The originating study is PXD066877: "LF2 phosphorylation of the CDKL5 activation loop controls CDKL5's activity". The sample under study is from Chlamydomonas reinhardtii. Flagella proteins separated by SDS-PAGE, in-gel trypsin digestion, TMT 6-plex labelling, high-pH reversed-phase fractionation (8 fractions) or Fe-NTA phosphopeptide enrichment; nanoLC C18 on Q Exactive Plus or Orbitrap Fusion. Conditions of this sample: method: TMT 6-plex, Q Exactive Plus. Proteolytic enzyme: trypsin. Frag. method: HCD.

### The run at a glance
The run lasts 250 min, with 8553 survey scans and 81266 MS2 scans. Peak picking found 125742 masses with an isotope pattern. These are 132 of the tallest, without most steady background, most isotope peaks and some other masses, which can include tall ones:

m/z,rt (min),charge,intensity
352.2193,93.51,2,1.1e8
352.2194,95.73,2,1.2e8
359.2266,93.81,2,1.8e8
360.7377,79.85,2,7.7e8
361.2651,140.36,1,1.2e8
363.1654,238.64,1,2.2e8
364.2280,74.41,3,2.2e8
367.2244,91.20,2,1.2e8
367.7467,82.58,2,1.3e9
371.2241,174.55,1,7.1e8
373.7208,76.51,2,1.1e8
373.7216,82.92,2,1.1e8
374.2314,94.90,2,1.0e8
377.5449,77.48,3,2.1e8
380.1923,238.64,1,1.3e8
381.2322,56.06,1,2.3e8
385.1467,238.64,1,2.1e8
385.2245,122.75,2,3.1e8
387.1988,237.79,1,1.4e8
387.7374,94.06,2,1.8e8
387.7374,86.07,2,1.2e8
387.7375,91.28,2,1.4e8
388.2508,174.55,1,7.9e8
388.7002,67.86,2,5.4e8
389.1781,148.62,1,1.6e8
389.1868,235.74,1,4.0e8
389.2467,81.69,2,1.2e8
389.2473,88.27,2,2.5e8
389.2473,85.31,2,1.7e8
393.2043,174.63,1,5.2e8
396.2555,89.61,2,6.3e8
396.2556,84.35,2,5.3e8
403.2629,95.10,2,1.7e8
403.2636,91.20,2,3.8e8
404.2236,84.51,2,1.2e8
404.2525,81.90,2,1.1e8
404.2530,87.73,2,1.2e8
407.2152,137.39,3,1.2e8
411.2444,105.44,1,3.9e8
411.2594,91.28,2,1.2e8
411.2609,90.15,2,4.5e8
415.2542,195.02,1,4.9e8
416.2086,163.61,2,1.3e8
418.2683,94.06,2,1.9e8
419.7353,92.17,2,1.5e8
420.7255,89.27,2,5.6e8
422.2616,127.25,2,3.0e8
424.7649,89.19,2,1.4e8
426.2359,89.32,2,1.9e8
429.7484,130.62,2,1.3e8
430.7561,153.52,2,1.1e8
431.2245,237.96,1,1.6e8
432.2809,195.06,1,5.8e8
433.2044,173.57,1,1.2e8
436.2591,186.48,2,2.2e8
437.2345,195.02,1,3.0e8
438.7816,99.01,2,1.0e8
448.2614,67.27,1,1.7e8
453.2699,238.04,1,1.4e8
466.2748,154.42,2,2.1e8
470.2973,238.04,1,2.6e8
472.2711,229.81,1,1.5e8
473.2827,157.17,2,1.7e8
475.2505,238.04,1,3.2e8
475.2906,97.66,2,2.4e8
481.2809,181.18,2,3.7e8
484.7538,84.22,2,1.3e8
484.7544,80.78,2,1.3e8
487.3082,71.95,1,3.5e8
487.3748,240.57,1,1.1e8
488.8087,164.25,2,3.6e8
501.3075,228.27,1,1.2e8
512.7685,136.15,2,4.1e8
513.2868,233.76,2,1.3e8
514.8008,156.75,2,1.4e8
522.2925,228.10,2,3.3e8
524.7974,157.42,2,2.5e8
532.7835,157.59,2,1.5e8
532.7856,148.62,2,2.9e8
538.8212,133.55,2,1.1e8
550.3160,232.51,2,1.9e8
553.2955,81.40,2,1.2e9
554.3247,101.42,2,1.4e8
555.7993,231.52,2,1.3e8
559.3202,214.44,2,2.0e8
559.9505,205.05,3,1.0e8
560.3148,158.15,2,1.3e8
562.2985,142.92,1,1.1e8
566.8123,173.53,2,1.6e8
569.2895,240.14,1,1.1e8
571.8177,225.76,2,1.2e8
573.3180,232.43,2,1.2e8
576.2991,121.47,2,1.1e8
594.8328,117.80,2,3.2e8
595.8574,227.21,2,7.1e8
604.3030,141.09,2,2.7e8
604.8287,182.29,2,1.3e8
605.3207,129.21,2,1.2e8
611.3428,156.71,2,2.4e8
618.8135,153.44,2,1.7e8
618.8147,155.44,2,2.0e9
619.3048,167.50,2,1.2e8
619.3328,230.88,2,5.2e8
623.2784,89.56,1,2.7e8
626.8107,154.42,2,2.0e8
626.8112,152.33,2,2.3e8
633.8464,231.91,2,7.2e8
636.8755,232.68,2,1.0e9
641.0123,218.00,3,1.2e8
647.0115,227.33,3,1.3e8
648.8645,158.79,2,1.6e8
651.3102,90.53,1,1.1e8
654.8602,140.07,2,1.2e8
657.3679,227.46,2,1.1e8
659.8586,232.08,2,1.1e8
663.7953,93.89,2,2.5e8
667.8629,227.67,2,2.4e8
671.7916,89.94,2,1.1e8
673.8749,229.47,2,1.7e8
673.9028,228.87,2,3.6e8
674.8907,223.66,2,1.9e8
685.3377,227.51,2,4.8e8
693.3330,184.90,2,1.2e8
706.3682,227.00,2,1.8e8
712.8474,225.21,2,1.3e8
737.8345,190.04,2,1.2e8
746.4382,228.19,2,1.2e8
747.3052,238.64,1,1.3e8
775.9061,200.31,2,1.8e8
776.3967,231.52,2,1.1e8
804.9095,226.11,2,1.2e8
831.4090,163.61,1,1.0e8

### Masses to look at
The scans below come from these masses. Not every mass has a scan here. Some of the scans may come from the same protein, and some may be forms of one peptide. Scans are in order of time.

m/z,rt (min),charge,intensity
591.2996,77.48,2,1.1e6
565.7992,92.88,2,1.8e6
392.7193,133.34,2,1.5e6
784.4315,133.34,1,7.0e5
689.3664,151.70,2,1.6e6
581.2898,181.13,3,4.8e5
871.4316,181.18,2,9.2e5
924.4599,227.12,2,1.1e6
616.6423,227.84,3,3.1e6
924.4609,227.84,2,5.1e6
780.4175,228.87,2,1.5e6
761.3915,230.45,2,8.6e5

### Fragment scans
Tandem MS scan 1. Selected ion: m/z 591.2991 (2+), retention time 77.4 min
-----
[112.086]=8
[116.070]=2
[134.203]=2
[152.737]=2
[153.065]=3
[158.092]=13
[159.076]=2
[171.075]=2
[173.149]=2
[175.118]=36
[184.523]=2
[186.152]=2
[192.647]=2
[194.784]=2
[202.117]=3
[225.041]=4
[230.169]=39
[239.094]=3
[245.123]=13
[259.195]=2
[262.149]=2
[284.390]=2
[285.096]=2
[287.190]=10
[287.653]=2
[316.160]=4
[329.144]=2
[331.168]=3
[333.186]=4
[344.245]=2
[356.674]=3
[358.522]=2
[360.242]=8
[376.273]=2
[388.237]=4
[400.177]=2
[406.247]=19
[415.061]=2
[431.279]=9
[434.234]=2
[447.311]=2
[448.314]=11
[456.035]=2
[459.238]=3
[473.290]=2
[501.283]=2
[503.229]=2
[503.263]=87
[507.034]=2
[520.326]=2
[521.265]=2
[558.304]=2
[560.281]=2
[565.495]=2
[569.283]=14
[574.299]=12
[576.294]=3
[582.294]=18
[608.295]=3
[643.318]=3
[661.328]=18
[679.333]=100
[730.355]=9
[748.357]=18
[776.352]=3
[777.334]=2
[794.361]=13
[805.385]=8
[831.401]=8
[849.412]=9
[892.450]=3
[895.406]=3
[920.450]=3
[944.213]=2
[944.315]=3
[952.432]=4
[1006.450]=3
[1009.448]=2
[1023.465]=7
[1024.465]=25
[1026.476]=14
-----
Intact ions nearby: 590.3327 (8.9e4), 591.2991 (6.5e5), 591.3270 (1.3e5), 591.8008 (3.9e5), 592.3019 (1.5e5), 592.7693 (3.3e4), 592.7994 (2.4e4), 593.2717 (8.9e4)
Putative IDs:
1. (tmt)-GTN(deam)ASSTASR 99%
Annotation: 112.086 = imm. R-NH3, 158.092 = y1-NH3, 159.076 = int AS, 175.118 = y1, 230.169 = cleaved tag, 245.123 = y2-NH3, 259.195 = a1, 262.149 = y2, 287.190 = b1, 316.160 = y3-NH3, 331.168 = y7-H2O^2, 333.186 = y3, 360.242 = a2, 388.237 = b2, 434.234 = y4, 503.263 = b3, 521.265 = y5, 574.299 = b4, 582.294 = precursor-H2O^2, 608.295 = y6, 643.318 = b5-H2O, 661.328 = b5, 679.333 = y7, 730.355 = b6-H2O, 748.357 = b6, 776.352 = y8-H2O, 777.334 = y8-NH3, 794.361 = y8, 831.401 = b7-H2O, 849.412 = b7, 892.450 = a8, 895.406 = y9, 920.450 = b8

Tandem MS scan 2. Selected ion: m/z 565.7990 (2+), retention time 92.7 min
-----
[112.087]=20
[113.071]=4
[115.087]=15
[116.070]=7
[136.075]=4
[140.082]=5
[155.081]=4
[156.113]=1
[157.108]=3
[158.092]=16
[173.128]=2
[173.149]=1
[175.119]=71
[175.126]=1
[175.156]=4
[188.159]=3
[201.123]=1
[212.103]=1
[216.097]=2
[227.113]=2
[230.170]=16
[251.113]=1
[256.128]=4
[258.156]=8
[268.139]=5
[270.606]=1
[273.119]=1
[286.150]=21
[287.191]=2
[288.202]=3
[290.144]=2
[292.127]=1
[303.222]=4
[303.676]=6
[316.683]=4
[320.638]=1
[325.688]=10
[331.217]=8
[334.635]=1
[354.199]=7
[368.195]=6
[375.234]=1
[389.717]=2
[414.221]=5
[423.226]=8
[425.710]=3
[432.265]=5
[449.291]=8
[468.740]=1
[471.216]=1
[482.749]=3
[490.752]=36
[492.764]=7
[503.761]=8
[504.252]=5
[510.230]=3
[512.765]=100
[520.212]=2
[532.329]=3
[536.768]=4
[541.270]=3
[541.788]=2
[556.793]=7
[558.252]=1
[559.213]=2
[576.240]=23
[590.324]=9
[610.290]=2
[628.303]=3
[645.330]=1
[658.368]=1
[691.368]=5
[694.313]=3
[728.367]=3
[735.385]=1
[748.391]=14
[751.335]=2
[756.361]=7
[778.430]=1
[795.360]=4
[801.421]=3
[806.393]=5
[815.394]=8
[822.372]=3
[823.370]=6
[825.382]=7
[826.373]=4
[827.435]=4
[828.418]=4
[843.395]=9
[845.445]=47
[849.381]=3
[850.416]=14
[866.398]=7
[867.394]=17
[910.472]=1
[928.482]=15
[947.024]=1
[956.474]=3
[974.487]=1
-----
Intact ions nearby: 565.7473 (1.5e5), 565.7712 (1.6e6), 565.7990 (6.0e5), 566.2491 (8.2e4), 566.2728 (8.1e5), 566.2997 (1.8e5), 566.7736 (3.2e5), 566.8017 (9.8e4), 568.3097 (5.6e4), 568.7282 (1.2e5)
Putative IDs:
1. (ac)-SRPGTSQSLR 99%
Annotation: 112.087 = imm. R-NH3, 157.108 = y1-H2O, 158.092 = y1-NH3, 175.119 = y1, 256.128 = int PGT, 258.156 = a2, 268.139 = b2-H2O, 286.150 = b2, 288.202 = y2, 375.234 = y3, 414.221 = y8-H2O^2, 423.226 = y8^2, 471.216 = int PGTSQ, 492.764 = y9-NH3^2, 541.270 = b5, 556.793 = precursor-H2O^2, 558.252 = int PGTSQS, 590.324 = y5, 610.290 = b6-H2O, 628.303 = b6, 691.368 = y6, 728.367 = a7, 748.391 = y7, 756.361 = b7, 815.394 = a8, 825.382 = b8-H2O, 826.373 = b8-NH3, 827.435 = y8-H2O, 828.418 = y8-NH3, 843.395 = b8, 845.445 = y8, 928.482 = a9, 956.474 = b9

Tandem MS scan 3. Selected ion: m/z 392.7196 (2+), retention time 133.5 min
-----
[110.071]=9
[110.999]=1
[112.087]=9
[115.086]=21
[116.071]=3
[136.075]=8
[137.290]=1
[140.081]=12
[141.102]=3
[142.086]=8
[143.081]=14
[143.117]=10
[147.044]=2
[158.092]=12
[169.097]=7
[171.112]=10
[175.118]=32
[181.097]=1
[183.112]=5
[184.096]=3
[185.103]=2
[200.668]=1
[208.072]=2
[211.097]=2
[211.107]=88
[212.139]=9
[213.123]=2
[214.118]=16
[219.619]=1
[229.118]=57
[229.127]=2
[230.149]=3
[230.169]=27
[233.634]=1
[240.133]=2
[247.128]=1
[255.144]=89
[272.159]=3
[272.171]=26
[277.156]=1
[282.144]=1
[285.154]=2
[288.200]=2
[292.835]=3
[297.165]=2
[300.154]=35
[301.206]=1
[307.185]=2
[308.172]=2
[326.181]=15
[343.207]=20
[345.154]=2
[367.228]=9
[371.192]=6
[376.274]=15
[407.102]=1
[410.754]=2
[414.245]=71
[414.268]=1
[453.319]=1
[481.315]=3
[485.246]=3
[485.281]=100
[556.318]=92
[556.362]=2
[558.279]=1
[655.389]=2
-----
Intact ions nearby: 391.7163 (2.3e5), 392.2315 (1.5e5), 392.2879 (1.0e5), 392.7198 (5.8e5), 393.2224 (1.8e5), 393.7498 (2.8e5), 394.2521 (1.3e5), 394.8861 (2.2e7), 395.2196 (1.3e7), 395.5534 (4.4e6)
Putative IDs:
1. (ac)-SVAAAAPR 99%
Annotation: 112.087 = imm. R-NH3, 115.086 = int AA-CO, 141.102 = int AP-CO, 143.081 = int AA, 143.117 = int VA-CO, 158.092 = y1-NH3, 169.097 = int AP, 171.112 = int VA, 175.118 = y1, 211.107 = b2-H2O, 214.118 = int AAA, 229.118 = b2, 240.133 = int AAP, 255.144 = y2-NH3, 272.159 = a3, 272.171 = y2, 282.144 = b3-H2O, 285.154 = int AAAA, 300.154 = b3, 326.181 = y3-NH3, 343.207 = y3, 371.192 = b4, 414.245 = y4, 485.281 = y5, 556.318 = y6, 655.389 = y7

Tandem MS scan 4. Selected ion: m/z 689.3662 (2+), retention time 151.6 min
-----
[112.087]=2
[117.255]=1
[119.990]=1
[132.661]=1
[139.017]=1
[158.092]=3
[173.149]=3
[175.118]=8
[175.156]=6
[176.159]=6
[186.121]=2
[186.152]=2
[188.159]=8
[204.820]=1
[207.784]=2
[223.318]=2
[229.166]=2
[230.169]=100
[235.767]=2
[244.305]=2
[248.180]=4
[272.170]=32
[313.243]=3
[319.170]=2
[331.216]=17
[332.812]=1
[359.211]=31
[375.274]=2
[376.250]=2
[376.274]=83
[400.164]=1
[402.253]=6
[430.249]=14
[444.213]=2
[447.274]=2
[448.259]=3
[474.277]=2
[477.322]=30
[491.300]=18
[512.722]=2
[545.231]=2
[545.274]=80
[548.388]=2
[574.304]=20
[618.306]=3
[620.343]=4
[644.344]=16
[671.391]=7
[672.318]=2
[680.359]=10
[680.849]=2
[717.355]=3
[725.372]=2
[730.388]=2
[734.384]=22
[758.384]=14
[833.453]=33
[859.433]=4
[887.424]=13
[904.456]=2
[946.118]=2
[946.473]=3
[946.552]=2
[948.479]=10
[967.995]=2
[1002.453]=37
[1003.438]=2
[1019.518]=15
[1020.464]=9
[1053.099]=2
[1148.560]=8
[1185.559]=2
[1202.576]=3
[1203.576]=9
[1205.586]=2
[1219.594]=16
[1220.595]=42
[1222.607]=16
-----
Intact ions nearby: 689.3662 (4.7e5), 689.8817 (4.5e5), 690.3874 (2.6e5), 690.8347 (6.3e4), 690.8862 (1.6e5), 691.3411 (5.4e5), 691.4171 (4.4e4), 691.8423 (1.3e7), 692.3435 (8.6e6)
Putative IDs:
1. (tmt)-EADVNEDK(tmt) 99%
Annotation: 230.169 = cleaved tag, 331.216 = a1, 359.211 = b1, 376.274 = y1, 402.253 = a2, 430.249 = b2, 474.277 = y2-NH3, 491.300 = y2, 545.274 = b3, 620.343 = y3, 644.344 = b4, 680.359 = precursor-H2O^2, 680.849 = precursor-NH3^2, 717.355 = y4-NH3, 730.388 = a5, 734.384 = y4, 758.384 = b5, 833.453 = y5, 859.433 = a6, 887.424 = b6, 948.479 = y6, 1002.453 = b7, 1019.518 = y7

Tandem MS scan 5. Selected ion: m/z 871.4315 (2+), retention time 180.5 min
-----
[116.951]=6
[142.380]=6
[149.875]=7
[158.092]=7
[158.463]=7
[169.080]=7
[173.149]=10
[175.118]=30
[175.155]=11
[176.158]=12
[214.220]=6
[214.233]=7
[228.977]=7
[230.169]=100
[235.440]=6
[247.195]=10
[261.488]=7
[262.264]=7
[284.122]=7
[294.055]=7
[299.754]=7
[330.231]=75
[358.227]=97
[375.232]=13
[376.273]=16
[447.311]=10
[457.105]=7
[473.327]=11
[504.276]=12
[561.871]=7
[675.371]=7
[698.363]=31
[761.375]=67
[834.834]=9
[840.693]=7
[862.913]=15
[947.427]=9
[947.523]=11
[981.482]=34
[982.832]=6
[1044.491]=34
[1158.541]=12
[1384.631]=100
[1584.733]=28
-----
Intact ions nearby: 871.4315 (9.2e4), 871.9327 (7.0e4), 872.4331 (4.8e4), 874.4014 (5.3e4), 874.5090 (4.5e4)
Putative IDs:
1. (tmt)-QPENPADQEESLR 99%
Annotation: 158.092 = y1-NH3, 175.118 = y1, 230.169 = cleaved tag, 284.122 = int PAD, 330.231 = a1, 358.227 = b1, 375.232 = y3, 504.276 = y4, 698.363 = b4, 761.375 = y6, 862.913 = precursor-NH3^2, 981.482 = b7, 1044.491 = y9, 1158.541 = y10, 1384.631 = y12

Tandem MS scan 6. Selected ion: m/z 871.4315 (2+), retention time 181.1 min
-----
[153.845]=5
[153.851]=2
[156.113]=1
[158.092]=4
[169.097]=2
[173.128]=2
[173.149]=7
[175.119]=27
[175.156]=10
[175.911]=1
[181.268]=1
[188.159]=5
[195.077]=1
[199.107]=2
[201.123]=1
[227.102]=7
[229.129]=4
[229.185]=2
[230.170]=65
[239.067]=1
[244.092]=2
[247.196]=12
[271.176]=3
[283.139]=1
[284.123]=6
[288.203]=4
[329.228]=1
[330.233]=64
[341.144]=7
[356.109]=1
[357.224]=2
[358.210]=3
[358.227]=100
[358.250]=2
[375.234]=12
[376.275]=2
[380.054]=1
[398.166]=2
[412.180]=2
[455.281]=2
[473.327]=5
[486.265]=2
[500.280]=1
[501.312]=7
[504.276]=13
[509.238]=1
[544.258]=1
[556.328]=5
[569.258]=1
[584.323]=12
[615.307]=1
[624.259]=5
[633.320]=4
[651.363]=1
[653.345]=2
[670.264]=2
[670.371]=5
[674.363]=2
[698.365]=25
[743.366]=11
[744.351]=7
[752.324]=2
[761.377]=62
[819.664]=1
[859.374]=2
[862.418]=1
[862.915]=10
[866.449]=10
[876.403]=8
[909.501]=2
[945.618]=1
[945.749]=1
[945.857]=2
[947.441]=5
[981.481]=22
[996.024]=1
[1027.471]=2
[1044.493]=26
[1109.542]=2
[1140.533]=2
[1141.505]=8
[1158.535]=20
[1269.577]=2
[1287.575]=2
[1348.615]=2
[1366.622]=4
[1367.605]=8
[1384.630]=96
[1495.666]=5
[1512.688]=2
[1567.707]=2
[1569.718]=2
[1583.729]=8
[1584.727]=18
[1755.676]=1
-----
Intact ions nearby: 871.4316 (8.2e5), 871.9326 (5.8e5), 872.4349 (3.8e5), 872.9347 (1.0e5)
The same precursor as scan 5. The peaks in common include scan 5's b7, y1, y3, y4, y6, y9, y10 and y12.
Putative IDs:
1. (tmt)-QPENPADQEESLR 99%
Annotation: 158.092 = y1-NH3, 169.097 = int PA, 173.128 = int SL-CO, 175.119 = y1, 199.107 = int PE-CO, 201.123 = int SL, 227.102 = int PE, 230.170 = cleaved tag, 244.092 = int EN, 271.176 = y2-NH3, 283.139 = int NPA, 284.123 = int PAD, 288.203 = y2, 330.233 = a1, 341.144 = int PEN, 357.224 = y3-H2O, 358.210 = y3-NH3, 358.227 = b1, 375.234 = y3, 398.166 = int NPAD, 412.180 = int ENPA, 455.281 = b2, 486.265 = y4-H2O, 504.276 = y4, 509.238 = int PENPA, 556.328 = a3, 584.323 = b3, 615.307 = y5-H2O, 624.259 = int PENPAD, 633.320 = y5, 670.264 = int PADQEE, 670.371 = a4, 698.365 = b4, 743.366 = y6-H2O, 744.351 = y6-NH3, 761.377 = y6, 859.374 = y7-NH3, 862.418 = precursor-H2O^2, 862.915 = precursor-NH3^2, 866.449 = b6, 876.403 = y7, 947.441 = y8, 981.481 = b7, 1027.471 = y9-NH3, 1044.493 = y9, 1109.542 = b8, 1140.533 = y10-H2O, 1141.505 = y10-NH3, 1158.535 = y10, 1269.577 = y11-H2O, 1287.575 = y11, 1366.622 = y12-H2O, 1384.630 = y12

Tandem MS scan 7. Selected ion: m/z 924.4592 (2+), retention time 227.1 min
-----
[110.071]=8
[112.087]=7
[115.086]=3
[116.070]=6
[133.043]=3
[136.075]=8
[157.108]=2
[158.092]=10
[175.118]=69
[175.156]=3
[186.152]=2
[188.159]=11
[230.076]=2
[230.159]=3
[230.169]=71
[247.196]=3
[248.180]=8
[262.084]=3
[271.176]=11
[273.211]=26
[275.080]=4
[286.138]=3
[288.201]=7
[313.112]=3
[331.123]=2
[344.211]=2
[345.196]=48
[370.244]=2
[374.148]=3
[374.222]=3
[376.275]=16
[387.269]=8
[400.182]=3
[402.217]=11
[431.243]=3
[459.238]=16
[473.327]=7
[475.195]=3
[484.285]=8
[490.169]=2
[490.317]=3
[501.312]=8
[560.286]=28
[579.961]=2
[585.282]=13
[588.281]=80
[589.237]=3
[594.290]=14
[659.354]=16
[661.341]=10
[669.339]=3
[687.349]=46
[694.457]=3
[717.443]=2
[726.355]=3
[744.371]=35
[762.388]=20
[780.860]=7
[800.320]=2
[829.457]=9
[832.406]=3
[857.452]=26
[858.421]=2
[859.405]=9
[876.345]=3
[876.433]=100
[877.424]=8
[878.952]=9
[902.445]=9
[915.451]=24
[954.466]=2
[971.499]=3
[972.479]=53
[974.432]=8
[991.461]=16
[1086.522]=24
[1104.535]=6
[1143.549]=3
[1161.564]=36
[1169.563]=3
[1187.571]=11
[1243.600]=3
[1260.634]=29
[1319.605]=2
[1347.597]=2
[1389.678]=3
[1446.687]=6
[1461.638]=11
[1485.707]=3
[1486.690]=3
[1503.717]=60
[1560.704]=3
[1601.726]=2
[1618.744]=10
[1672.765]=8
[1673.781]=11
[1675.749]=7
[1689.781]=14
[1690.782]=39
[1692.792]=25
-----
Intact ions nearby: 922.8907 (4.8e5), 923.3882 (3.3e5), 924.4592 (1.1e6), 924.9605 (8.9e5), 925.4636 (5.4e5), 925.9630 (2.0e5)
Putative IDs:
1. (tmt)-N(deam)GGEVGLDNTC(cam)NVLR 99%
Annotation: 112.087 = imm. R-NH3, 133.043 = imm. C(cam), 157.108 = y1-H2O, 158.092 = y1-NH3, 175.118 = y1, 230.076 = int DN, 230.169 = cleaved tag, 262.084 = int TC(cam), 271.176 = y2-NH3, 275.080 = int C(cam)N, 286.138 = int GEV, 288.201 = y2, 313.112 = int DNT-H2O, 331.123 = int DNT, 345.196 = b1, 370.244 = y3-NH3, 374.148 = int C(cam)NV, 374.222 = a2, 387.269 = y3, 400.182 = int GLDN, 402.217 = b2, 431.243 = a3, 459.238 = b3, 475.195 = int TC(cam)NV, 484.285 = y4-NH3, 490.169 = int NTC(cam)N, 501.312 = y4, 560.286 = a4, 588.281 = b4, 659.354 = a5, 661.341 = y5, 669.339 = b5-H2O, 687.349 = b5, 726.355 = b6-H2O, 744.371 = b6, 762.388 = y6, 829.457 = a7, 857.452 = b7, 858.421 = y7-H2O, 859.405 = y7-NH3, 876.433 = y7, 915.451 = precursor-H2O^2, 954.466 = b8-H2O, 972.479 = b8, 974.432 = y8-NH3, 991.461 = y8, 1086.522 = b9, 1104.535 = y9, 1143.549 = y10-H2O, 1161.564 = y10, 1169.563 = b10-H2O, 1187.571 = b10, 1243.600 = y11-NH3, 1260.634 = y11, 1319.605 = a11, 1347.597 = b11, 1389.678 = y12, 1446.687 = y13, 1461.638 = b12, 1485.707 = y14-H2O, 1486.690 = y14-NH3, 1503.717 = y14, 1560.704 = b13, 1673.781 = b14

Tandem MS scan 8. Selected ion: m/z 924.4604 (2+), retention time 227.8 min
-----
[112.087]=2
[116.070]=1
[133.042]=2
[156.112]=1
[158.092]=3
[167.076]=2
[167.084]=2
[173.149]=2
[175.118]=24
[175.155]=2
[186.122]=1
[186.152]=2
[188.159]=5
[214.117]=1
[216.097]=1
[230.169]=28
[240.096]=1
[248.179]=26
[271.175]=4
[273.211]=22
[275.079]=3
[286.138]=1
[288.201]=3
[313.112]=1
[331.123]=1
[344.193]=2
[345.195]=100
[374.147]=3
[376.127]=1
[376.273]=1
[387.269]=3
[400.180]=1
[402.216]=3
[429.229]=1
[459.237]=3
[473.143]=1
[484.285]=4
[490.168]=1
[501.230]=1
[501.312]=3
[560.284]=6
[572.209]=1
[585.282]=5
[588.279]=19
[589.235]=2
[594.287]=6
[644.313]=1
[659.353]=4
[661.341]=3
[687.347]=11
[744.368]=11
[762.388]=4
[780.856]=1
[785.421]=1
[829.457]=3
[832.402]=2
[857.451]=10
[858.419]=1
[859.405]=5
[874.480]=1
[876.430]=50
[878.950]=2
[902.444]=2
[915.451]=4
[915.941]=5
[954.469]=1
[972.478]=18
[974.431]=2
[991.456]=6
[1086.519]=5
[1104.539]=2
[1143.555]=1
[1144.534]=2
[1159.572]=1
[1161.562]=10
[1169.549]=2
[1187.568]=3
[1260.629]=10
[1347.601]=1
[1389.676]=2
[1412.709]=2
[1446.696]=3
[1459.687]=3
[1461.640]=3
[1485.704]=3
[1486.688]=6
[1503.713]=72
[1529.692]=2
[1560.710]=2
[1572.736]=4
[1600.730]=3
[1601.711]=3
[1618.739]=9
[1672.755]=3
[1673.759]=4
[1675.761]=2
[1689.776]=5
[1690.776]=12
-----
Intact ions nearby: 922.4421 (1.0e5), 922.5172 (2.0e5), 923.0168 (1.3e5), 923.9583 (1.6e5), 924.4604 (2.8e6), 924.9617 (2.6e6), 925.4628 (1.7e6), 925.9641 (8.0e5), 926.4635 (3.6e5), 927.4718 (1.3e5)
The same precursor as scan 7. Recurring here: scan 7's y7, y8, y9, y10, y11, y12, y13 and y14.
Putative IDs:
1. (tmt)-N(deam)GGEVGLDNTC(cam)NVLR 99%
Annotation: 112.087 = imm. R-NH3, 133.042 = imm. C(cam), 158.092 = y1-NH3, 175.118 = y1, 186.122 = int NV-CO, 214.117 = int NV, 216.097 = int NT, 230.169 = cleaved tag, 271.175 = y2-NH3, 275.079 = int C(cam)N, 286.138 = int GEV, 288.201 = y2, 313.112 = int DNT-H2O, 331.123 = int DNT, 345.195 = b1, 374.147 = int C(cam)NV, 376.127 = int NTC(cam), 387.269 = y3, 400.180 = int GLDN, 402.216 = b2, 459.237 = b3, 484.285 = y4-NH3, 490.168 = int NTC(cam)N, 501.312 = y4, 560.284 = a4, 588.279 = b4, 644.313 = y5-NH3, 659.353 = a5, 661.341 = y5, 687.347 = b5, 744.368 = b6, 762.388 = y6, 829.457 = a7, 857.451 = b7, 858.419 = y7-H2O, 859.405 = y7-NH3, 876.430 = y7, 915.451 = precursor-H2O^2, 915.941 = precursor-NH3^2, 954.469 = b8-H2O, 972.478 = b8, 974.431 = y8-NH3, 991.456 = y8, 1086.519 = b9, 1104.539 = y9, 1143.555 = y10-H2O, 1144.534 = y10-NH3, 1159.572 = a10, 1161.562 = y10, 1169.549 = b10-H2O, 1187.568 = b10, 1260.629 = y11, 1347.601 = b11, 1389.676 = y12, 1446.696 = y13, 1461.640 = b12, 1485.704 = y14-H2O, 1486.688 = y14-NH3, 1503.713 = y14, 1560.710 = b13

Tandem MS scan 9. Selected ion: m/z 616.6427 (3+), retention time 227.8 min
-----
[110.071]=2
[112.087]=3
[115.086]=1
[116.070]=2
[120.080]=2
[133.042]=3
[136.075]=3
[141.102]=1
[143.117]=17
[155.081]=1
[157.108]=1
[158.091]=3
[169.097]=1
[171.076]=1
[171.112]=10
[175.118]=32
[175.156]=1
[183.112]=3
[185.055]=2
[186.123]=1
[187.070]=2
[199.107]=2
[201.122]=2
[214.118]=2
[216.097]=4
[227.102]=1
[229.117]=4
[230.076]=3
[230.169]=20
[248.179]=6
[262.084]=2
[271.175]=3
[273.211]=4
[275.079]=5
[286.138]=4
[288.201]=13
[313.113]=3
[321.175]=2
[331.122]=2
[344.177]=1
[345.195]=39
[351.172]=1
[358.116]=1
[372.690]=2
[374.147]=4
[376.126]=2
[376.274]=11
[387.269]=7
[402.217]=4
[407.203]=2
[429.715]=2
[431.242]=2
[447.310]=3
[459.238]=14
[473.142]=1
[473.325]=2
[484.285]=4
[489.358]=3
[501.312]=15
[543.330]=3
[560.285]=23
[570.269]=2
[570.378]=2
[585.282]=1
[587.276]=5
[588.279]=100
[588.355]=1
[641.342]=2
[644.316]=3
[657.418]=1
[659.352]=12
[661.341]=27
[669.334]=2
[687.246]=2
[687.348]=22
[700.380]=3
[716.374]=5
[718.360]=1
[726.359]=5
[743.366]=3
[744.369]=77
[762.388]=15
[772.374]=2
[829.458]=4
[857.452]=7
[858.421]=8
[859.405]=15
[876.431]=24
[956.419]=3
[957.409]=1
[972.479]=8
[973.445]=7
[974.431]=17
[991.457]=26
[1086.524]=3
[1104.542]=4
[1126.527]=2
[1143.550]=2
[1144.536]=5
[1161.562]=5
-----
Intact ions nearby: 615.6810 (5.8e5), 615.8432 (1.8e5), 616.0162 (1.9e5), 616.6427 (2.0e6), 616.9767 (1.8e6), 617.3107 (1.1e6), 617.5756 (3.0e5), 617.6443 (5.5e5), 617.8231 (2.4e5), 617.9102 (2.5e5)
The same neutral mass as scan 8, in a different charge state and at about the same time. Recurring here: scan 8's y3, y4, y5, y6, y7, y8, y9 and y10.
Putative IDs:
1. (tmt)-N(deam)GGEVGLDNTC(cam)NVLR 99%
Annotation: 112.087 = imm. R-NH3, 133.042 = imm. C(cam), 143.117 = int GL-CO, 157.108 = y1-H2O, 158.091 = y1-NH3, 171.112 = int GL, 175.118 = y1, 186.123 = int NV-CO, 187.070 = int GE, 201.122 = int EV-CO, 214.118 = int NV, 216.097 = int NT, 229.117 = int EV, 230.076 = int DN, 230.169 = cleaved tag, 262.084 = int TC(cam), 271.175 = y2-NH3, 275.079 = int C(cam)N, 286.138 = int GEV, 288.201 = y2, 313.113 = int DNT-H2O, 331.122 = int DNT, 345.195 = b1, 358.116 = int NTC(cam)-H2O, 372.690 = y6-H2O^2, 374.147 = int C(cam)NV, 376.126 = int NTC(cam), 387.269 = y3, 402.217 = b2, 429.715 = y7-H2O^2, 431.242 = a3, 459.238 = b3, 484.285 = y4-NH3, 501.312 = y4, 560.285 = a4, 570.269 = b4-H2O, 588.279 = b4, 644.316 = y5-NH3, 659.352 = a5, 661.341 = y5, 669.334 = b5-H2O, 687.348 = b5, 716.374 = a6, 726.359 = b6-H2O, 744.369 = b6, 762.388 = y6, 829.458 = a7, 857.452 = b7, 858.421 = y7-H2O, 859.405 = y7-NH3, 876.431 = y7, 972.479 = b8, 973.445 = y8-H2O, 974.431 = y8-NH3, 991.457 = y8, 1086.524 = b9, 1104.542 = y9, 1143.550 = y10-H2O, 1144.536 = y10-NH3, 1161.562 = y10

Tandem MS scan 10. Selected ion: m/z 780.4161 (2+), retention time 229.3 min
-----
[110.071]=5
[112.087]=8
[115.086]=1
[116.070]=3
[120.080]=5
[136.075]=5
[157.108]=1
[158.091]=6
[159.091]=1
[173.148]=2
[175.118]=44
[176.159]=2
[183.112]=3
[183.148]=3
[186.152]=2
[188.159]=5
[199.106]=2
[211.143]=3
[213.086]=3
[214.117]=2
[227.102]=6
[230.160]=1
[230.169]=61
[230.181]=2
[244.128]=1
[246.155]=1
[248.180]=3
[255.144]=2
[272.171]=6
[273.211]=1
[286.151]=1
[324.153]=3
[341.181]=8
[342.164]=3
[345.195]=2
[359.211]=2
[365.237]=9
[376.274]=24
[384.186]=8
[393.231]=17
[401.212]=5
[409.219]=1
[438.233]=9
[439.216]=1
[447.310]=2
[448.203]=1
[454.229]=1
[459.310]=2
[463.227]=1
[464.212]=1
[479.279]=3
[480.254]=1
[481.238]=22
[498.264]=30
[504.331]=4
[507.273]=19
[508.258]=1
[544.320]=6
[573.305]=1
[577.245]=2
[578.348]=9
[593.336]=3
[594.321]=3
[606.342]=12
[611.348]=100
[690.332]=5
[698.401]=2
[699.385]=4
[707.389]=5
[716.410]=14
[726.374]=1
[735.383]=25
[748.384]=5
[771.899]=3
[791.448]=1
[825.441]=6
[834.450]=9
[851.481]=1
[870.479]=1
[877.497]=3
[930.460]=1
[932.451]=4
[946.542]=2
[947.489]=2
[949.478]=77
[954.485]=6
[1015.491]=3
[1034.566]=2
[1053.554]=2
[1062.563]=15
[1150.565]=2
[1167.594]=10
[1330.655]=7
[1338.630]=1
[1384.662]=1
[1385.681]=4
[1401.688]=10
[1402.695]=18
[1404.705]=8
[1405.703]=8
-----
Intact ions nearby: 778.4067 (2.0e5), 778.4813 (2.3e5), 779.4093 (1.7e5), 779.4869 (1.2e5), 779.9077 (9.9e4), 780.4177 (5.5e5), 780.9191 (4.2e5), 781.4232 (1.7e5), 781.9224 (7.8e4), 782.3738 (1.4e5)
Putative IDs:
1. (tmt)-YNVEVDLPPER 99%
Annotation: 112.087 = imm. R-NH3, 136.075 = imm. Y, 157.108 = y1-H2O, 158.091 = y1-NH3, 175.118 = y1, 183.148 = int LP-CO, 199.106 = int PE-CO, 211.143 = int LP, 214.117 = int NV, 227.102 = int PE, 230.169 = cleaved tag, 286.151 = y2-H2O, 324.153 = int PPE, 365.237 = a1, 384.186 = y3-NH3, 393.231 = b1, 401.212 = y3, 479.279 = a2, 480.254 = y4-H2O, 481.238 = y4-NH3, 498.264 = y4, 507.273 = b2, 578.348 = a3, 593.336 = y5-H2O, 594.321 = y5-NH3, 606.342 = b3, 611.348 = y5, 707.389 = a4, 726.374 = y6, 735.383 = b4, 771.899 = precursor-NH3^2, 825.441 = y7, 834.450 = b5, 932.451 = b6-NH3, 949.478 = b6, 954.485 = y8, 1034.566 = a7, 1053.554 = y9, 1062.563 = b7, 1150.565 = y10-NH3, 1167.594 = y10

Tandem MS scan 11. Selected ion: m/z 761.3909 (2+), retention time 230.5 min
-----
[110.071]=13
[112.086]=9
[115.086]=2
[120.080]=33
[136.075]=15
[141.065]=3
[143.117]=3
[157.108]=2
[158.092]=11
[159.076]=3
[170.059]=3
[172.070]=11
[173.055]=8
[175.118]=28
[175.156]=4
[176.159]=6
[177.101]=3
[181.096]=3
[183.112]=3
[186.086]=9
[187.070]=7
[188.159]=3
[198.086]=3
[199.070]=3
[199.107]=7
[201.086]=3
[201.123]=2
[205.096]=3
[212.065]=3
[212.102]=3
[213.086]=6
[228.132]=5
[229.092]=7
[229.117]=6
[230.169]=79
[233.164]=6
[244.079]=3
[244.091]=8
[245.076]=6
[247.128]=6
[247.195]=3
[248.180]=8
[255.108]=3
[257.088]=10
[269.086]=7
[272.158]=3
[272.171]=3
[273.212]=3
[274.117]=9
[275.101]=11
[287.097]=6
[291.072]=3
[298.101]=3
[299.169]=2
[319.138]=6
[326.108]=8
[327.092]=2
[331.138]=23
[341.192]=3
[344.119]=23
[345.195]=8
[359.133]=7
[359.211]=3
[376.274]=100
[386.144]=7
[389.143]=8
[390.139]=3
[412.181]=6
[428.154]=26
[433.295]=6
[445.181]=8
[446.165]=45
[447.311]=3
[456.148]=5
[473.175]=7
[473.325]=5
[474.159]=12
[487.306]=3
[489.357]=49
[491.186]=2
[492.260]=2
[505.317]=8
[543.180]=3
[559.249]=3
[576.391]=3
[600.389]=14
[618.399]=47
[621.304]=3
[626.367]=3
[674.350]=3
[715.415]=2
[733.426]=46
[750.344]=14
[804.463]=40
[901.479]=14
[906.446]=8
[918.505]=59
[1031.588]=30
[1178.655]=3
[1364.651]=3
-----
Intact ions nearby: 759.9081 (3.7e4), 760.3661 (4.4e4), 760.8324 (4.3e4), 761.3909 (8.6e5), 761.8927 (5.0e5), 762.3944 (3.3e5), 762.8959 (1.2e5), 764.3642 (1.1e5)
Putative IDs:
1. DGNGFINADELK(tmt) 99%
Annotation: 120.080 = imm. F, 158.092 = int NA-CO, 159.076 = int AD-CO, 172.070 = int GN, 173.055 = b2, 177.101 = int GF-CO, 186.086 = int NA, 187.070 = int AD, 205.096 = int GF, 228.132 = int IN, 229.092 = int GNG, 230.169 = cleaved tag, 245.076 = int DE, 269.086 = b3-H2O, 287.097 = b3, 299.169 = int INA, 319.138 = int NGF, 326.108 = b4-H2O, 327.092 = b4-NH3, 344.119 = b4, 376.274 = y1, 473.175 = b5-H2O, 474.159 = b5-NH3, 489.357 = y2, 491.186 = b5, 600.389 = y3-H2O, 618.399 = y3, 715.415 = y4-H2O, 733.426 = y4, 804.463 = y5, 901.479 = y6-NH3, 918.505 = y6, 1031.588 = y7, 1178.655 = y8

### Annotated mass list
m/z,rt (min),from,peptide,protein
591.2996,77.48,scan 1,(tmt)-GTN(deam)ASSTASR,Uncharacterized protein (A8JFD9)
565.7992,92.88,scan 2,(ac)-SRPGTSQSLR,Uncharacterized protein (A8JFD9)
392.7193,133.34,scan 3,(ac)-SVAAAAPR,Ketoreductase domain-containing protein (A8I6B9)
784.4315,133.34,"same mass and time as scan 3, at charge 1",(ac)-SVAAAAPR,Ketoreductase domain-containing protein (A8I6B9)
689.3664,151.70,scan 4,(tmt)-EADVNEDK(tmt),EF-hand domain-containing protein (A0A2K3DXK0)
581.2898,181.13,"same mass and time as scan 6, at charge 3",(tmt)-QPENPADQEESLR,EF-hand domain-containing protein (A0A2K3DXK0)
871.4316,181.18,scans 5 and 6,(tmt)-QPENPADQEESLR,EF-hand domain-containing protein (A0A2K3DXK0)
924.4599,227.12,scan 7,(tmt)-N(deam)GGEVGLDNTC(cam)NVLR,Uncharacterized protein (A8JFD9)
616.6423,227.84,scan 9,(tmt)-N(deam)GGEVGLDNTC(cam)NVLR,Uncharacterized protein (A8JFD9)
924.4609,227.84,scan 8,(tmt)-N(deam)GGEVGLDNTC(cam)NVLR,Uncharacterized protein (A8JFD9)
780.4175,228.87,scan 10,(tmt)-YNVEVDLPPER,EF-hand domain-containing protein (A0A2K3DXK0)
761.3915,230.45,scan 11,DGNGFINADELK(tmt),EF-hand domain-containing protein (A0A2K3DXK0)

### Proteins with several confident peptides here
- Scans 1, 2, 7, 8 and 9: 3 peptides of Uncharacterized protein (CHLRE_17g732150v5, A8JFD9). These scans cover residues 2-11, 72-81 and 88-102 of its 203 residues.
- Scans 4, 5, 6, 10 and 11: 4 peptides of EF-hand domain-containing protein (CHLRE_03g178350v5, A0A2K3DXK0). These scans cover residues 6-16, 83-95, 104-115 and 136-143 of its 157 residues.